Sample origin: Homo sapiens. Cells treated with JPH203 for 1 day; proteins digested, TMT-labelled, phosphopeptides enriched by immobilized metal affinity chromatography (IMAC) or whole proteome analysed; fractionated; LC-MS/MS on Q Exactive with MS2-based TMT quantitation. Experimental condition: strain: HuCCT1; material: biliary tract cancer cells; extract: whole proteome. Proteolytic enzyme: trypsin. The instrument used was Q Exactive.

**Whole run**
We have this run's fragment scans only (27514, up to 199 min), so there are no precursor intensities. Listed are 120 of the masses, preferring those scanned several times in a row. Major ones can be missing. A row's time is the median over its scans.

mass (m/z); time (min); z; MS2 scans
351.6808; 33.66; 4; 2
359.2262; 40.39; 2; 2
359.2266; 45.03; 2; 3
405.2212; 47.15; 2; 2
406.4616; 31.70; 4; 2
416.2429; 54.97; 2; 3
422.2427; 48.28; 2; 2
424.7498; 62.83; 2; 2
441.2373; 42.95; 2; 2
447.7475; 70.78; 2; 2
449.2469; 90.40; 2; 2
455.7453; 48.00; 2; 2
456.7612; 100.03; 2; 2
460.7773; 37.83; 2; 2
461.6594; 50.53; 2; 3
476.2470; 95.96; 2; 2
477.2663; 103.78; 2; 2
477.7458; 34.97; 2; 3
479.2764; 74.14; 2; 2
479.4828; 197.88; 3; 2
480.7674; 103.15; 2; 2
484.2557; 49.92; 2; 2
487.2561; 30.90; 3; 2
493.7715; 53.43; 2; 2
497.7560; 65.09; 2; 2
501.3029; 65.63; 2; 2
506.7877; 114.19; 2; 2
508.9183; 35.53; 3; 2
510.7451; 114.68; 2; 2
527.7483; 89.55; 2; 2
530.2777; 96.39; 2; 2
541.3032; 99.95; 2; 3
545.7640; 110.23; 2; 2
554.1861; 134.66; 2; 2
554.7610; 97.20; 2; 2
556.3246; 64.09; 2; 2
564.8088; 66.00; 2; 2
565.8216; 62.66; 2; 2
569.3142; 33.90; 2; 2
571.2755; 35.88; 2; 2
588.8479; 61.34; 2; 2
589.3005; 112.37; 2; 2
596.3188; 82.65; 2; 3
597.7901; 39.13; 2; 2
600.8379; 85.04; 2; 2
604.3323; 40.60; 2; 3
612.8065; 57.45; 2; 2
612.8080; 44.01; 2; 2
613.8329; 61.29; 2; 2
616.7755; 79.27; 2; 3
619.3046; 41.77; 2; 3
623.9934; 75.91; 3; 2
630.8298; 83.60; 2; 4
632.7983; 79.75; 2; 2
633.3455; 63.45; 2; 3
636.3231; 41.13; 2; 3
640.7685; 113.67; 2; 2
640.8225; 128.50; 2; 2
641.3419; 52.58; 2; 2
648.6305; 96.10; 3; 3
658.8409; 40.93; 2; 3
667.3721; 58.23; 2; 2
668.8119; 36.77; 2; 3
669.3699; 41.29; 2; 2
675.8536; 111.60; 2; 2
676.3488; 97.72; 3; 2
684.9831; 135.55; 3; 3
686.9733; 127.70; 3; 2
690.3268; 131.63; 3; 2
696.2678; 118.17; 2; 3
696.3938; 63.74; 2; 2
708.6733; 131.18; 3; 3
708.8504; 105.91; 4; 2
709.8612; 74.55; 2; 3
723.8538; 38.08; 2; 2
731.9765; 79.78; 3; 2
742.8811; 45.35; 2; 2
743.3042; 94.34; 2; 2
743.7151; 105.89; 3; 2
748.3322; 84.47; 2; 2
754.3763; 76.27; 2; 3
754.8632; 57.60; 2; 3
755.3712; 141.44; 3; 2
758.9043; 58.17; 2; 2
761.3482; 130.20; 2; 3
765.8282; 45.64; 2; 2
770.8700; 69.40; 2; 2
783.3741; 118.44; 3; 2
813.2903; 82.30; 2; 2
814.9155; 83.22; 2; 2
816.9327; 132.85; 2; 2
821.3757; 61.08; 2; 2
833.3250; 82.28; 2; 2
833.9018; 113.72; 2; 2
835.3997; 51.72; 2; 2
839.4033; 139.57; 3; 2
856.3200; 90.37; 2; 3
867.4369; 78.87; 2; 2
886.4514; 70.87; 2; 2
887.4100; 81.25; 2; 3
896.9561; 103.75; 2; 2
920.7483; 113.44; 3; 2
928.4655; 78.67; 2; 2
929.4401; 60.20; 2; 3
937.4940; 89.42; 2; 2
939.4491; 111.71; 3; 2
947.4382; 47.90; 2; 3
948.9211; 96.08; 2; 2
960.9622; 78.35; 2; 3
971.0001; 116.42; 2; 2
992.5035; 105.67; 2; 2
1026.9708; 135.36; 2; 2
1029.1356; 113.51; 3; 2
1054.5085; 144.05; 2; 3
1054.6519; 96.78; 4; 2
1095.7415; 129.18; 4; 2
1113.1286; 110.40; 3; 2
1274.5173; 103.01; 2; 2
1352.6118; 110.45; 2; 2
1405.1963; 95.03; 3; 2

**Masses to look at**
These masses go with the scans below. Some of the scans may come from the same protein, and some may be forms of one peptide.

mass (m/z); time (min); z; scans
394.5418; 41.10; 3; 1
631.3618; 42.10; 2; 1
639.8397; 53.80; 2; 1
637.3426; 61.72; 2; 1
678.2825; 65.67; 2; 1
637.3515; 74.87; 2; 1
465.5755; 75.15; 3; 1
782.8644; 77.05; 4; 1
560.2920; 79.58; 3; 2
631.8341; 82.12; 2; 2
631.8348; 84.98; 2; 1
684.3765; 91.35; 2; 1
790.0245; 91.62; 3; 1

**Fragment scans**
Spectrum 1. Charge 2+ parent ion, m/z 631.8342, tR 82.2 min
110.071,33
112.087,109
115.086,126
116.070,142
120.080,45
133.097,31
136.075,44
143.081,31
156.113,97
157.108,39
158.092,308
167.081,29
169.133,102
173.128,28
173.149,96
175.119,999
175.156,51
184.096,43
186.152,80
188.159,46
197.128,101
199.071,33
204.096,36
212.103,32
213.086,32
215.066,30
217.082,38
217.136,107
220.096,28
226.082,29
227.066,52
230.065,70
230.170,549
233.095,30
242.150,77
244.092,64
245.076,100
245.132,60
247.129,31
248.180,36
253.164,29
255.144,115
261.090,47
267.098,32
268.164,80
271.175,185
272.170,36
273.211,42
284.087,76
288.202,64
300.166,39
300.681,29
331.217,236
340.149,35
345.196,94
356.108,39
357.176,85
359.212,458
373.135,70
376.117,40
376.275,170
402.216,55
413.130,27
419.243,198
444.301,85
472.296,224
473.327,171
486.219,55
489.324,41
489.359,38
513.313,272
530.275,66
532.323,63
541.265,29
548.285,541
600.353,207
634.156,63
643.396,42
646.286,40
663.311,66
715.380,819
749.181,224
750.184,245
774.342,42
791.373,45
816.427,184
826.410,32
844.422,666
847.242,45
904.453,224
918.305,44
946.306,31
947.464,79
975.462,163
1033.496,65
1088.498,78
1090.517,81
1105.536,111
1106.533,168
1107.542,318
Marked peaks: immonium R-17 (112.087), y1-18 (157.108), y1-17 (158.092), y1 (175.119), internal DE-28 (217.082), internal ML-28 (217.136), internal DE-18 (227.066), tag ion (230.170), internal EM-28 (233.095), internal LQ (242.150), internal QD (244.092), internal DE (245.076), internal ML (245.132), internal EM (261.090), y2-17 (271.175), y2 (288.202), a1 (331.217), internal LQD (357.176), b1 (359.212), internal QDE (373.135), internal DEM (376.117), y3-17 (402.216), y3 (419.243), a2 (444.301), b2 (472.296), internal LQDE (486.219), y4-18 (530.275), y4 (548.285), b3 (600.353), y5-17 (646.286), y5 (663.311), b4 (715.380), y6-17 (774.342), y6 (791.373), a5 (816.427), b5-18 (826.410), b5 (844.422), y7 (904.453), a6 (947.464), b6 (975.462)
Top candidate: [TMT6plex]-Q[Deamidated]LQDEMLR
How sure: confident
Other possibilities: none
From: Prelamin-A/C (LMNA, P02545)

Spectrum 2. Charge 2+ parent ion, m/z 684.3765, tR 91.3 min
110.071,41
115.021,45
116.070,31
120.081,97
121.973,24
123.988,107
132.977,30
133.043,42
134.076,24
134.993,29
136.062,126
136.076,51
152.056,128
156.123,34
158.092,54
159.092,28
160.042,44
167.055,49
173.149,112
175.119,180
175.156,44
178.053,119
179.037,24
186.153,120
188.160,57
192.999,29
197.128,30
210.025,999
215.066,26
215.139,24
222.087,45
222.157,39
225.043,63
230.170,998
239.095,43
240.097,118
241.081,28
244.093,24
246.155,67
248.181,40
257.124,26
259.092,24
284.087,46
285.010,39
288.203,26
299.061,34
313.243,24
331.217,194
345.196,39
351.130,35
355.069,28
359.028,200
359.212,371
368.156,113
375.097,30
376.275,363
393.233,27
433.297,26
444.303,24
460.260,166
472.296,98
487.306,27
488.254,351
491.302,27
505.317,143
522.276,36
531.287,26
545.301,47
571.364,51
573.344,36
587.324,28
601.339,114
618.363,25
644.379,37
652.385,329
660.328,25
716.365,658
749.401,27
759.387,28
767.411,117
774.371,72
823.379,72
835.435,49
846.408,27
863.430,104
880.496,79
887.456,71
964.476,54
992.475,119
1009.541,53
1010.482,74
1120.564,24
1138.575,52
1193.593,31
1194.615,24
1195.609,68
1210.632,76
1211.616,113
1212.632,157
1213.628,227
Marked peaks: immonium F (120.081), tag ion (230.170), a1 (331.217), b1 (359.212), y1 (376.275), a2 (460.260), y2-18 (487.306), b2 (488.254), y2 (505.317), a3 (573.344), b3 (601.339), y3 (652.385), b4 (716.365), y4-18 (749.401), y4 (767.411), a5 (835.435), b5 (863.430), y5 (880.496), a6 (964.476), b6 (992.475), y6 (1009.541)
Top candidate: [TMT6plex]-EELDFQ[Deamidated]K[TMT6plex]
How sure: confident
Other possibilities: none
From: Prelamin-A/C (LMNA, P02545)

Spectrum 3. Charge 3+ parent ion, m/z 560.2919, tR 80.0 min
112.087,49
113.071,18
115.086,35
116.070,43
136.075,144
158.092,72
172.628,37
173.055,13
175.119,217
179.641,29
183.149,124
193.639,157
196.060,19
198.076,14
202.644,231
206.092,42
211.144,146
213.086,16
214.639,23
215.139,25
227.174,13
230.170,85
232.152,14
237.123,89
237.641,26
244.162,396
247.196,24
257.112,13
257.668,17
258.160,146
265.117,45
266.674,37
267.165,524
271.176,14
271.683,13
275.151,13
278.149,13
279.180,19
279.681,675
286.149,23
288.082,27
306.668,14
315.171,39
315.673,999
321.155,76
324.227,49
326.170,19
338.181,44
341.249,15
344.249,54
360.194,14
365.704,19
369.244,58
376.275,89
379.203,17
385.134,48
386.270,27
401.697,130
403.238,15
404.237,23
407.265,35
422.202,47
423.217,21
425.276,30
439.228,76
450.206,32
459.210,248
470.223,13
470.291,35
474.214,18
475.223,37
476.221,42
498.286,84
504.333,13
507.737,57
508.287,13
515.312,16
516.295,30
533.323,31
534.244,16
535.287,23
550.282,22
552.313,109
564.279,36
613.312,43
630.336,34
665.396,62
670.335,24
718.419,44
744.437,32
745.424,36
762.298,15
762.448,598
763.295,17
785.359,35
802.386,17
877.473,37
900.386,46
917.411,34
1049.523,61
Marked peaks: immonium R-17 (112.087), immonium Y (136.075), y1-17 (158.092), internal N[Deamidated]G (173.055), y1 (175.119), internal PL-28 (183.149), b1^2 (193.639), internal PL (211.144), internal DP (213.086), internal LT (215.139), internal LL (227.174), tag ion (230.170), internal TY-28 (237.123), b2^2 (258.160), internal TY (265.117), internal N[Deamidated]GD (288.082), b3-18^2 (306.668), b3^2 (315.673), y2-17 (321.155), internal PLL (324.227), internal DPL (326.170), y2 (338.181), internal GDDP (385.134), b1 (386.270), b5^2 (401.697), y3-17 (422.202), internal PLLT (425.276), y3 (439.228), b6-18^2 (450.206), b6^2 (459.210), b2-17 (498.286), b7^2 (507.737), b2 (515.312), y4-17 (535.287), y4 (552.313), b8^2 (564.279), b3-17 (613.312), b3 (630.336), y5 (665.396), b4-17 (670.335), y6-18 (744.437), y6-17 (745.424), y6 (762.448), b5-17 (785.359), b5 (802.386), y7 (877.473), b6-17 (900.386), b6 (917.411), y9 (1049.523)
Top candidate: [TMT6plex]-RQ[Deamidated]N[Deamidated]GDDPLLTYR
How sure: confident
Other possibilities: none
From: Prelamin-A/C (LMNA, P02545)

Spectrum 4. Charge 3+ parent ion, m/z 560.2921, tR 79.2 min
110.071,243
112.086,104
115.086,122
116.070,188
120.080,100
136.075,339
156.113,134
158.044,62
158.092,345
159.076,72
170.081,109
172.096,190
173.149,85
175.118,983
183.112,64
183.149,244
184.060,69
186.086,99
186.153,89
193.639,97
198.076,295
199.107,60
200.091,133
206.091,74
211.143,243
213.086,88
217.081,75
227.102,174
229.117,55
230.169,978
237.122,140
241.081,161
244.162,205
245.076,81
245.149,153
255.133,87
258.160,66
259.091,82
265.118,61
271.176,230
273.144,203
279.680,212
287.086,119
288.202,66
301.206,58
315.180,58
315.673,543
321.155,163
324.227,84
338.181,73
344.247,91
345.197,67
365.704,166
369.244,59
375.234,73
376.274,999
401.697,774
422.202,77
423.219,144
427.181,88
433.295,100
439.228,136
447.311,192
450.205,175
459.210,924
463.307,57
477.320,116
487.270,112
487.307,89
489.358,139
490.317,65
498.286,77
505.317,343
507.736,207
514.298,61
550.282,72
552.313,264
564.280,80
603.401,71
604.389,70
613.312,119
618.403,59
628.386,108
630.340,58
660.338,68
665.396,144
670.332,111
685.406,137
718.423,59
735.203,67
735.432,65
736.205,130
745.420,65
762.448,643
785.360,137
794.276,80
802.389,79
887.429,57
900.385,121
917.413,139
Same precursor as scan 3. Recurring here: scan 3's b7^2, b8^2, y1, y2, y3, y4, y5 and y6.
Marked peaks: immonium R-17 (112.086), immonium Y (136.075), y1-17 (158.092), y1 (175.118), internal PL-28 (183.149), b1^2 (193.639), internal PL (211.143), internal DP (213.086), internal Q[Deamidated]N[Deamidated]-28 (217.081), tag ion (230.169), internal TY-28 (237.122), internal Q[Deamidated]N[Deamidated] (245.076), b2^2 (258.160), internal TY (265.118), b3^2 (315.673), y2-17 (321.155), internal PLL (324.227), y2 (338.181), b5^2 (401.697), y3-17 (422.202), y3 (439.228), b6-18^2 (450.205), b6^2 (459.210), b2-17 (498.286), b7^2 (507.736), y4 (552.313), b8^2 (564.280), b3-17 (613.312), b3 (630.340), y5 (665.396), b4-17 (670.332), y6-17 (745.420), y6 (762.448), b5-17 (785.360), b5 (802.389), b6-17 (900.385), b6 (917.413)
Top candidate: [TMT6plex]-RQ[Deamidated]N[Deamidated]GDDPLLTYR
How sure: confident
Other possibilities: none
From: Prelamin-A/C (LMNA, P02545)

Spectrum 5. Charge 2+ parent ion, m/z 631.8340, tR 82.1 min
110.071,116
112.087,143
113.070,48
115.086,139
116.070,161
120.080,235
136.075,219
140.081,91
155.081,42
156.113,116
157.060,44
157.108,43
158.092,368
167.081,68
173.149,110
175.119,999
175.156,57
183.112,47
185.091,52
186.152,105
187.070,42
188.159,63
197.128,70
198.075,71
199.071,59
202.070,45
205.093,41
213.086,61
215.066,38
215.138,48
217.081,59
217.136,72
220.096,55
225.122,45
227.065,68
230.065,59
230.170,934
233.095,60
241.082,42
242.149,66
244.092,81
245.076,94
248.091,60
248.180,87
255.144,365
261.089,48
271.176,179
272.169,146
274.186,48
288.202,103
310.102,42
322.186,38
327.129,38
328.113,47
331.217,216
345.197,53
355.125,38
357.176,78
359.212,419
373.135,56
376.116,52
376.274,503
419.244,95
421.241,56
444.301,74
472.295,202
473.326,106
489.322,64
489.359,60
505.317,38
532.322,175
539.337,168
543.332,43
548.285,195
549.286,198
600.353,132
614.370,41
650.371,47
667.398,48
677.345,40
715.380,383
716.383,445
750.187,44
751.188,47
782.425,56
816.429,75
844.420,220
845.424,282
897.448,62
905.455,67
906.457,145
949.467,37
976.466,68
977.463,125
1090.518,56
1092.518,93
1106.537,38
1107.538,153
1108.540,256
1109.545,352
The same precursor as scan 1 and at about the same time. Shared peaks include that scan's b2, b3, b4, b5, y1, y2, y3 and y4.
Marked peaks: immonium R-17 (112.087), y1-18 (157.108), y1-17 (158.092), y1 (175.119), tag ion (230.170), y2-17 (271.176), y2 (288.202), a1 (331.217), internal QDE-18 (355.125), internal LQD (357.176), b1 (359.212), internal QDE (373.135), internal DEM (376.116), y3 (419.244), a2 (444.301), b2 (472.295), y4 (548.285), b3 (600.353), b4 (715.380), a5 (816.429), b5 (844.420)
Top candidate: [TMT6plex]-Q[Deamidated]LQDEMLR
How sure: confident
Other possibilities: none
From: Prelamin-A/C (LMNA, P02545)

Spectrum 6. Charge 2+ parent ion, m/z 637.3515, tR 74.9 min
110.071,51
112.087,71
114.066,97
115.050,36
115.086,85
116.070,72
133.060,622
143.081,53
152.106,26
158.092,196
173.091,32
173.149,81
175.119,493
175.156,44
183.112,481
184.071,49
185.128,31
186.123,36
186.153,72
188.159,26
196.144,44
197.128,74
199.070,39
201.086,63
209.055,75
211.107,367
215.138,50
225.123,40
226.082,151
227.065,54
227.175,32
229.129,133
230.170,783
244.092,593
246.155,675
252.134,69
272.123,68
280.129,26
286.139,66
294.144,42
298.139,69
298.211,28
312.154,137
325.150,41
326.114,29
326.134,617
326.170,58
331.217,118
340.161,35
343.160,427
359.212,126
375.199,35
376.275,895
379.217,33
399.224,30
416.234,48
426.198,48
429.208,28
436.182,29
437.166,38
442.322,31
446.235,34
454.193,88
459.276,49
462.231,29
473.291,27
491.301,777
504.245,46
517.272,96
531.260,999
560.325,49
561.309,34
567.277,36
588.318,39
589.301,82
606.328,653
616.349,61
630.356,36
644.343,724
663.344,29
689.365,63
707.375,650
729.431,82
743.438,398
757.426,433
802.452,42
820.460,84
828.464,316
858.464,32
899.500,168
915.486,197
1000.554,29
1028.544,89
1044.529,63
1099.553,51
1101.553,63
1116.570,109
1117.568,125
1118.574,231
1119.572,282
Marked peaks: immonium R-17 (112.087), y1-17 (158.092), y1 (175.119), y2-17 (229.129), tag ion (230.170), y2 (246.155), internal AAQ[Deamidated] (272.123), internal GDL (286.139), internal LIA (298.211), a1 (331.217), internal AAQ[Deamidated]A (343.160), b1 (359.212), y3 (375.199), internal GDLI (399.224), b2 (416.234), y4-17 (429.208), y4 (446.235), y5 (517.272), b3 (531.260), a4 (616.349), y6 (630.356), b4 (644.343), a5 (729.431), y7 (743.438), b5 (757.426), b6 (828.464), y8 (858.464), b7 (899.500), y9 (915.486), a8 (1000.554), b8 (1028.544)
Top candidate: [TMT6plex]-EGDLIAAQ[Deamidated]AR
How sure: confident
Other possibilities: none
From: Prelamin-A/C (LMNA, P02545)

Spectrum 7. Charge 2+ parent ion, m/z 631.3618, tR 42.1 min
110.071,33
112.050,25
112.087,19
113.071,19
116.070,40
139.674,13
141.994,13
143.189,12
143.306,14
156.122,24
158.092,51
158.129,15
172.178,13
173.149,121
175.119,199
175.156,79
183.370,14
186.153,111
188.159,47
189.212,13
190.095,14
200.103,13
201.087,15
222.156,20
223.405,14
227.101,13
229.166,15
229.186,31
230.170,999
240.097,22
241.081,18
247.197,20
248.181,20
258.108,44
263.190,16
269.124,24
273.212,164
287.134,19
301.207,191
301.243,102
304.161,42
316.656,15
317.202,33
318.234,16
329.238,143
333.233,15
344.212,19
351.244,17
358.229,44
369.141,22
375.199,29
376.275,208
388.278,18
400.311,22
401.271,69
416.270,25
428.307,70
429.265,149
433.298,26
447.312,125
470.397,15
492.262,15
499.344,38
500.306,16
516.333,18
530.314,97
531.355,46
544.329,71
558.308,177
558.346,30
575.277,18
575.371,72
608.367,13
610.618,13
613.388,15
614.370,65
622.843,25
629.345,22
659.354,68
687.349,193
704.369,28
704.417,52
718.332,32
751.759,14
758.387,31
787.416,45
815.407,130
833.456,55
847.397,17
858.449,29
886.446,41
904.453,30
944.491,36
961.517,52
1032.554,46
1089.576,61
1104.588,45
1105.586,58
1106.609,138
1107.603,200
Marked peaks: tag ion (230.170), a1 (273.212), b1 (301.207), y1 (376.275), a2 (401.271), b2 (429.265), y2 (447.312), a3 (530.314), b3 (558.308), y3-17 (558.346), y3 (575.371), p-17^2 (622.843), a4 (659.354), b4 (687.349), y4 (704.417), a5 (787.416), b5 (815.407), y5 (833.456), a6 (858.449), b6 (886.446), y6-17 (944.491), y6 (961.517)
Top candidate: [TMT6plex]-AQEEQAK[TMT6plex]
How sure: confident
Other possibilities: none
From: 28S rRNA (uridine-N(3))-methyltransferase (SPOUT1, Q5T280)

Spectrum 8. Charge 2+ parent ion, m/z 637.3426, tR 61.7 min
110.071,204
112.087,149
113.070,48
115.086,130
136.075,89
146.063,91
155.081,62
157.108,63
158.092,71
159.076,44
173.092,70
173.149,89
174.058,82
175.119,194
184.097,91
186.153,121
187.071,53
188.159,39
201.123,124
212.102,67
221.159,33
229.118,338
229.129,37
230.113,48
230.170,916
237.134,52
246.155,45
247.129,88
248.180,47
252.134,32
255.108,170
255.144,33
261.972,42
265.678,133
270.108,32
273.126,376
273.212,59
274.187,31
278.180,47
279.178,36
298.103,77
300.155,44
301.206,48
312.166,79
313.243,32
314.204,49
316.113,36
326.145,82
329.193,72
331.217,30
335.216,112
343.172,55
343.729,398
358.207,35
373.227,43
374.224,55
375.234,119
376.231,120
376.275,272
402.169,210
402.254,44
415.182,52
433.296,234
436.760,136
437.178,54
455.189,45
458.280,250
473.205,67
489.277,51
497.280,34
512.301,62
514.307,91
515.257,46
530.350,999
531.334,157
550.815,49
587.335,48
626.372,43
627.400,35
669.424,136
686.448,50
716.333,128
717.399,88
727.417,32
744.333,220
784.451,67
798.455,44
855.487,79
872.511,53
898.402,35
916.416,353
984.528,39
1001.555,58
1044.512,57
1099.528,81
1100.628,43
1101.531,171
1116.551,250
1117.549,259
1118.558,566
Marked peaks: immonium R-17 (112.087), a1 (146.063), b1 (174.058), tag ion (230.170), b2 (273.126), internal EAD-18 (298.103), internal VEA (300.155), internal EAD (316.113), y4-17^2 (335.216), internal ADR (343.172), y4^2 (343.729), y1 (376.275), b3 (402.169), internal VEAD (415.182), y2 (433.296), y6^2 (436.760), b4 (473.205), y3 (530.350), y8^2 (550.815), y4-17 (669.424), y4 (686.448), a6 (716.333), b6 (744.333), y5-17 (784.451), y6-17 (855.487), y6 (872.511), b8 (898.402), y7-17 (984.528), y7 (1001.555), y8 (1100.628)
Top candidate: [Acetyl]-MVEADRPGK[TMT6plex]
How sure: confident
Other possibilities: none
From: RNA-binding motif protein, X chromosome (RBMX, P38159) (or a close relative)

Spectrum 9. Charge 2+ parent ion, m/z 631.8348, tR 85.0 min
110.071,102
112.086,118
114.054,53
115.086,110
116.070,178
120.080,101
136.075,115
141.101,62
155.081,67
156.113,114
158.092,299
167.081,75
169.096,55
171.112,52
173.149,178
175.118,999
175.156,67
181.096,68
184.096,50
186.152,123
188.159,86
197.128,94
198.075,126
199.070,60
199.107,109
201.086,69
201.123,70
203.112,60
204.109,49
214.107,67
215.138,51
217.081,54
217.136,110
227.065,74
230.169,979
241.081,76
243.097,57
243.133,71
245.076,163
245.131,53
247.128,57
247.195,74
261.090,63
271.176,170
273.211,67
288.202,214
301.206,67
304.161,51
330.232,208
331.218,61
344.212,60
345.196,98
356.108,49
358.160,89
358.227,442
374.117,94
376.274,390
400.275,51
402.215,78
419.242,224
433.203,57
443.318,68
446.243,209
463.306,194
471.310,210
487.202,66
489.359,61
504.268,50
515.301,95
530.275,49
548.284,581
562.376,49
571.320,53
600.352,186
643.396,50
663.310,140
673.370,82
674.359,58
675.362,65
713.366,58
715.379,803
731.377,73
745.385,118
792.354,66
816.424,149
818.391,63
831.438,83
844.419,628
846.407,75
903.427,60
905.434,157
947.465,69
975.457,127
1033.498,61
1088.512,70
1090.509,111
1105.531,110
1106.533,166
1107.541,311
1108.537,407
Same precursor as scan 1, but 3 min later. A modification may sit on another residue here, which would move the fragments between the two sites. Recurring here: that scan's b4, b5, b6, y1, y2, y3, y4 and y5.
Marked peaks: immonium R-17 (112.086), y1-17 (158.092), y1 (175.118), tag ion (230.169), y2-17 (271.176), y2 (288.202), a1 (330.232), internal Q[Deamidated]DE-18 (356.108), internal LQ[Deamidated]D (358.160), b1 (358.227), internal Q[Deamidated]DE (374.117), y3-17 (402.215), y3 (419.242), a2 (443.318), b2 (471.310), internal LQ[Deamidated]DE (487.202), y4-18 (530.275), y4 (548.284), b3 (600.352), y5 (663.310), b4 (715.379), y6 (792.354), a5 (816.424), b5 (844.419), y7 (905.434), a6 (947.465), b6 (975.457)
Top candidate: [TMT6plex]-QLQ[Deamidated]DEMLR
How sure: confident
Other possibilities: none
From: Prelamin-A/C (LMNA, P02545)

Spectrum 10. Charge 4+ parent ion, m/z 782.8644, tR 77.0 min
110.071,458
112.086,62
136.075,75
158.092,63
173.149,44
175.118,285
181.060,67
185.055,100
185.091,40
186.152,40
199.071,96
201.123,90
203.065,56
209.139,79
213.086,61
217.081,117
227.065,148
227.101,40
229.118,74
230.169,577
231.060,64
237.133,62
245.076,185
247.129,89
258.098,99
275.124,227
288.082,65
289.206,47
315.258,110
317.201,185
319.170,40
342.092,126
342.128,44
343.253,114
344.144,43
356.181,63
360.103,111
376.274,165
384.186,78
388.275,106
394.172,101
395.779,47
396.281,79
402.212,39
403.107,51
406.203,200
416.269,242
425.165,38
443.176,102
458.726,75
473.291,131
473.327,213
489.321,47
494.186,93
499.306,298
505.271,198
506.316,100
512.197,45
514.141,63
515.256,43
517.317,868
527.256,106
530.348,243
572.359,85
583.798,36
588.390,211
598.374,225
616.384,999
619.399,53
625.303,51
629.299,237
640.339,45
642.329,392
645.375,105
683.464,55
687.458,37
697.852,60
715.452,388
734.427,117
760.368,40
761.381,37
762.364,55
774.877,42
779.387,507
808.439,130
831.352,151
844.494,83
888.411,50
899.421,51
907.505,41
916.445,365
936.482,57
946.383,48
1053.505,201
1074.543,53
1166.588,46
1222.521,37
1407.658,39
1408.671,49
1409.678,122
Marked peaks: immonium H (110.071), immonium R-17 (112.086), y1-17 (158.092), y1 (175.118), internal VT (201.123), internal DD-28 (203.065), internal HV-28 (209.139), internal ED-28 (217.081), internal ED-18 (227.065), internal VE (229.118), tag ion (230.169), internal DD (231.060), internal HV (237.133), internal ED (245.076), internal HH-28 (247.129), internal HH (275.124), internal DGD (288.082), a1 (289.206), b1 (317.201), y3 (319.170), internal EDD-18 (342.092), internal VED (344.144), internal EDD (360.103), a2 (388.275), internal DGDD (403.107), y4 (406.203), b2 (416.269), y8^2 (458.726), a3 (489.321), b3-18 (499.306), y5 (505.271), b3 (517.317), y9^2 (527.256), y10^2 (583.798), a4 (588.390), b4-18 (598.374), b4 (616.384), y6-17 (625.303), y11^2 (640.339), y6 (642.329), a5 (687.458), y12^2 (697.852), b5 (715.452), y7-18 (761.381), y7-17 (762.364), y14-18^2 (774.877), y7 (779.387), b6 (844.494), y8-17 (899.421), y8 (916.445), y9 (1053.505), b8 (1074.543), y10 (1166.588)
Top candidate: [TMT6plex]-SVTVVEDDEDEDGDDLLHHHHVSGSR
How sure: confident
Other possibilities: none
From: a variant or close relative of Prelamin-A/C (LMNA, P02545)

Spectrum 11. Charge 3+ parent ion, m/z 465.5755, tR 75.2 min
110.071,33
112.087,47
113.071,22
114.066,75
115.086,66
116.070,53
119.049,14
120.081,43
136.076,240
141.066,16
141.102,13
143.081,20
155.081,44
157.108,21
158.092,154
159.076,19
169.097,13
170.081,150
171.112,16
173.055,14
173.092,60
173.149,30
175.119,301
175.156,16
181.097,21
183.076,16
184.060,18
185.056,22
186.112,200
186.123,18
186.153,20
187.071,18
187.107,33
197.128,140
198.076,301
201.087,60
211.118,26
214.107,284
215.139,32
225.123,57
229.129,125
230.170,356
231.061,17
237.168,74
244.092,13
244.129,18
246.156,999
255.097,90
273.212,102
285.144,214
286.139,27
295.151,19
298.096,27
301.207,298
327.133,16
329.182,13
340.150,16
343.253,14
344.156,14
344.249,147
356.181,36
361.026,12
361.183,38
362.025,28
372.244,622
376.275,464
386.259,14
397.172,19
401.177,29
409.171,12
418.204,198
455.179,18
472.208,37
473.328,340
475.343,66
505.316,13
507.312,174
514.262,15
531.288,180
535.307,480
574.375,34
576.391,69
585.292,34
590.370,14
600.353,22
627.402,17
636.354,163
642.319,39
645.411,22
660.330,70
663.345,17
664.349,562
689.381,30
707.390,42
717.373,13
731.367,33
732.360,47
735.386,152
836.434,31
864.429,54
Marked peaks: immonium R-17 (112.087), immonium Y (136.076), y1-18 (157.108), y1-17 (158.092), internal DA-28 (159.076), internal LG (171.112), internal GD (173.055), internal EA-28 (173.092), y1 (175.119), y3^2 (181.097), internal EA-18 (183.076), internal DA (187.071), internal EA (201.087), y2-17 (229.129), tag ion (230.170), internal GDA (244.092), y2 (246.156), a1 (273.212), internal LGD (286.139), b1 (301.207), y3-17 (344.156), a2 (344.249), y3 (361.183), b2 (372.244), y4-17 (401.177), y4 (418.204), a3 (507.312), y5-17 (514.262), y5 (531.288), b3 (535.307), a4 (636.354), y6-18 (642.319), y6 (660.330), b4 (664.349), a5 (707.390), b5-18 (717.373), y7 (731.367), b5 (735.386), a6 (836.434), b6 (864.429)
Top candidate: [TMT6plex]-AAYEAELGDAR
How sure: confident
Other possibilities: none
From: Prelamin-A/C (LMNA, P02545)

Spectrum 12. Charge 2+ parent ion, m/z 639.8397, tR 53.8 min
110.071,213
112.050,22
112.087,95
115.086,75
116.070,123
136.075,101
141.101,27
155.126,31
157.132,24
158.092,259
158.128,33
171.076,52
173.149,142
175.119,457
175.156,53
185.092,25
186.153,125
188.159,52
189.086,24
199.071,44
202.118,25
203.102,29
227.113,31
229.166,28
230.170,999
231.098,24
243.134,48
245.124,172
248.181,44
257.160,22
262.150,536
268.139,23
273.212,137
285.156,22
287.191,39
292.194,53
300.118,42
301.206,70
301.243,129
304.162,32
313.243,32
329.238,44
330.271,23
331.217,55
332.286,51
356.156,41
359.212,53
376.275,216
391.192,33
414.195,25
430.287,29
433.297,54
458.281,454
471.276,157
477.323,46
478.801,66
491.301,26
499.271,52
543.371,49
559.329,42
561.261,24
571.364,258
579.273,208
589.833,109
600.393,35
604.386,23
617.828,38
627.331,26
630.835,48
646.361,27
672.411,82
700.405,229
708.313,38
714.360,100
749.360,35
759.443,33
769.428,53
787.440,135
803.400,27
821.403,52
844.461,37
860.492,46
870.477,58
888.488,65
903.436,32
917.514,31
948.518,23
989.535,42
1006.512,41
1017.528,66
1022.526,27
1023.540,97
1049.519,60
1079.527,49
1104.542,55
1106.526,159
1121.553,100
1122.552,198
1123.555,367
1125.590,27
Marked peaks: immonium R-17 (112.087), y1-17 (158.092), y1 (175.119), tag ion (230.170), y2-17 (245.124), y2 (262.150), y3 (391.192), a1 (430.287), b1 (458.281), a2 (543.371), y5-18 (561.261), b2 (571.364), y5 (579.273), p-18^2 (630.835), a3 (672.411), b3 (700.405), y6 (708.313), a4 (759.443), b4-18 (769.428), b4 (787.440), y7 (821.403), a5 (860.492), b5-18 (870.477), b5 (888.488), a6 (989.535), b6 (1017.528)
Top candidate: [TMT6plex]-K[Succinyl]LESTESR
How sure: probable
Other possibilities: none
From: Prelamin-A/C (LMNA, P02545)

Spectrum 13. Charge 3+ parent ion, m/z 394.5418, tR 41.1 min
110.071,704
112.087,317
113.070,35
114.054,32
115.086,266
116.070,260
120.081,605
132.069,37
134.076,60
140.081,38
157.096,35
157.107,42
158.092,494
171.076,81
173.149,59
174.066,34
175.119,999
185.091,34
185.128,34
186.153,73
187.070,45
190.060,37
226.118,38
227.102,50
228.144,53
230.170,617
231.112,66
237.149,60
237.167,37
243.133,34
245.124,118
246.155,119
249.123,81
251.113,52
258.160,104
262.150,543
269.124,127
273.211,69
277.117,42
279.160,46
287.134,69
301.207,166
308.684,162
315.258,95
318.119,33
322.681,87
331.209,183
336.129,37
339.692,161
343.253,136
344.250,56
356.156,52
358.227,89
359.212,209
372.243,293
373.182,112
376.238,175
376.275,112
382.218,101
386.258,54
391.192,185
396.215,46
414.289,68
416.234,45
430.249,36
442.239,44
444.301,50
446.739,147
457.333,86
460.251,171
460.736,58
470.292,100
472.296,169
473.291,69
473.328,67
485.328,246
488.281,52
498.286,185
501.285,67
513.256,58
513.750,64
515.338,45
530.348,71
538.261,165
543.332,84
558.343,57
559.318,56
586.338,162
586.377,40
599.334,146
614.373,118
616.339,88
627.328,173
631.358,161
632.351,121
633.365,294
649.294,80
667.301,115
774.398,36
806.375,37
Marked peaks: immonium R-17 (112.087), immonium F (120.081), y1-18 (157.107), y1-17 (158.092), y1 (175.119), tag ion (230.170), y2-17 (245.124), b2^2 (258.160), y2 (262.150), b3^2 (322.681), b1 (359.212), y3-18 (373.182), y3 (391.192), b4^2 (396.215), b5^2 (460.736), b2-17 (498.286), y4 (538.261), b3-17 (627.328), y5-18 (649.294), y5 (667.301), b4-17 (774.398), y6-17 (806.375)
Top candidate: [TMT6plex]-Q[Deamidated]REFESR
How sure: confident
Other possibilities: none
From: Prelamin-A/C (LMNA, P02545)

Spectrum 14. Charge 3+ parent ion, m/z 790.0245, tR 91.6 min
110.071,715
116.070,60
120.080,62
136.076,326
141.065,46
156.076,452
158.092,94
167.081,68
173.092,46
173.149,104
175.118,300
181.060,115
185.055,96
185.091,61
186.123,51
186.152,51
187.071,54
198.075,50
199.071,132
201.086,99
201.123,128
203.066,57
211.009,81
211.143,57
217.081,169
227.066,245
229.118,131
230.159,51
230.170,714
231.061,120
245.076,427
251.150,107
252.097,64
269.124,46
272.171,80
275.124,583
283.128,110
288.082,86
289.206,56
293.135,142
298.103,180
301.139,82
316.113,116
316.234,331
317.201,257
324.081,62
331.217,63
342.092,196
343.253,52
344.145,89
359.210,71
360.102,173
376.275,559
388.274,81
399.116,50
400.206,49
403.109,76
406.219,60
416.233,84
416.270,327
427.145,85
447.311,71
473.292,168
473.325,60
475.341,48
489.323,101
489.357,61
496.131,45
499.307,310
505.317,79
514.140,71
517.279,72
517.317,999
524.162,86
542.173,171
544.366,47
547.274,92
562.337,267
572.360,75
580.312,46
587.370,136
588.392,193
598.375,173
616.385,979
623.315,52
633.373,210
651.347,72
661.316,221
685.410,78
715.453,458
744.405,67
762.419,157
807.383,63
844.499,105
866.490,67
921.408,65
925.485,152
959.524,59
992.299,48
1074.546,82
Relative to scan 10, the neutral mass is about 760.38 Da lighter. Shared peaks include that scan's b1, b2, b3, b4, b5, b6 and b8. Shifted by that mass: scan 10's y9 to 293.135 (y2 here), y10 to 406.219 (y3 here).
Marked peaks: immonium H (110.071), y1 (156.076), tag ion (230.170), y2-18 (275.124), internal DGD (288.082), a1 (289.206), y2 (293.135), b1 (317.201), internal EDD-18 (342.092), internal VED (344.145), internal EDD (360.102), a2 (388.274), internal DGDD (403.109), y3 (406.219), b2 (416.270), a3 (489.323), b3-18 (499.307), b3 (517.317), a4 (588.392), b4-18 (598.375), b4 (616.385), b5 (715.453), b6 (844.499), y8 (921.408), b7 (959.524), b8 (1074.546)
Top candidate: [TMT6plex]-SVTVVEDDEDEDGDDLLHH
How sure: confident
Other possibilities: none
From: Prelamin-A/C (LMNA, P02545)

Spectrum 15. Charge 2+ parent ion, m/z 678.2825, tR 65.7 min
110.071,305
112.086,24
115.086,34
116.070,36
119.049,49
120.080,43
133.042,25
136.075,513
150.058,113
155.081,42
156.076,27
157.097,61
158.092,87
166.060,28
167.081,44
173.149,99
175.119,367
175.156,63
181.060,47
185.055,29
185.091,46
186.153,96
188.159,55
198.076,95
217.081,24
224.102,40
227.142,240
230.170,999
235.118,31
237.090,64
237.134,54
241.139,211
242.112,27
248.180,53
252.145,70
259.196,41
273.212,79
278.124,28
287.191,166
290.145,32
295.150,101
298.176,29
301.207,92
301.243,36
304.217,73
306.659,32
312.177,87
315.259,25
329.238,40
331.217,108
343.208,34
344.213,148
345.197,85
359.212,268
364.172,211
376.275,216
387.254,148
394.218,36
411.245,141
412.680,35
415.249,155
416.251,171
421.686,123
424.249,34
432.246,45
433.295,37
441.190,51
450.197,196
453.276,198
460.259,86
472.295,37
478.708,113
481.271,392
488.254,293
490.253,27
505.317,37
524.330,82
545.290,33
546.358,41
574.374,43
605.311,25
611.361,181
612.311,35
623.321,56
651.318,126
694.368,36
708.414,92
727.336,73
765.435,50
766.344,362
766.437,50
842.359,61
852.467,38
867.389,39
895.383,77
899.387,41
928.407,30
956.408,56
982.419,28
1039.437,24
Marked peaks: immonium H (110.071), immonium Y (136.075), y1 (150.058), tag ion (230.170), y2 (237.090), a1 (259.196), b1 (287.191), b2 (344.213), b5^2 (364.172), b6-18^2 (412.680), b6^2 (421.686), b7-18^2 (441.190), b7^2 (450.197), a3 (453.276), b8^2 (478.708), b3 (481.271), b4 (612.311), b5 (727.336), b6 (842.359), b7 (899.387), a8 (928.407), b8 (956.408)
Top candidate: [TMT6plex]-GGHMDDGGYSM
How sure: confident
Other possibilities: none
From: RNA-binding motif protein, X chromosome (RBMX, P38159) (or a close relative)

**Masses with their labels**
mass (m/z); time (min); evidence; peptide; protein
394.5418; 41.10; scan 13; [TMT6plex]-Q[Deamidated]REFESR; LMNA
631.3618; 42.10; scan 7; [TMT6plex]-AQEEQAK[TMT6plex]; SPOUT1
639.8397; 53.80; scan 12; [TMT6plex]-K[Succinyl]LESTESR; LMNA
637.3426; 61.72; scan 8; [Acetyl]-MVEADRPGK[TMT6plex]; RBMX (or a close relative)
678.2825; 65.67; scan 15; [TMT6plex]-GGHMDDGGYSM; RBMX (or a close relative)
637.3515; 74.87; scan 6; [TMT6plex]-EGDLIAAQ[Deamidated]AR; LMNA
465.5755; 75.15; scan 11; [TMT6plex]-AAYEAELGDAR; LMNA
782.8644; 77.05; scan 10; [TMT6plex]-SVTVVEDDEDEDGDDLLHHHHVSGSR; a variant or close relative of LMNA
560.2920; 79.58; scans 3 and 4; [TMT6plex]-RQ[Deamidated]N[Deamidated]GDDPLLTYR; LMNA
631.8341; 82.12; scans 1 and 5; [TMT6plex]-Q[Deamidated]LQDEMLR; LMNA
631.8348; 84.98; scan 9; [TMT6plex]-QLQ[Deamidated]DEMLR; LMNA
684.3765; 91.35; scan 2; [TMT6plex]-EELDFQ[Deamidated]K[TMT6plex]; LMNA
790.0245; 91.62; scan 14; [TMT6plex]-SVTVVEDDEDEDGDDLLHH; LMNA

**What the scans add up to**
- Scans 1, 2, 3, 4, 5, 6, 9, 10, 11, 12, 13 and 14: 9 peptides of Prelamin-A/C (LMNA, P02545) or of its close relatives.
- Scans 8 and 15: 2 peptides of RNA-binding motif protein, X chromosome (RBMX, P38159). These scans cover residues 1-9 and 126-136 of its 391 residues. Each could also come from a close relative.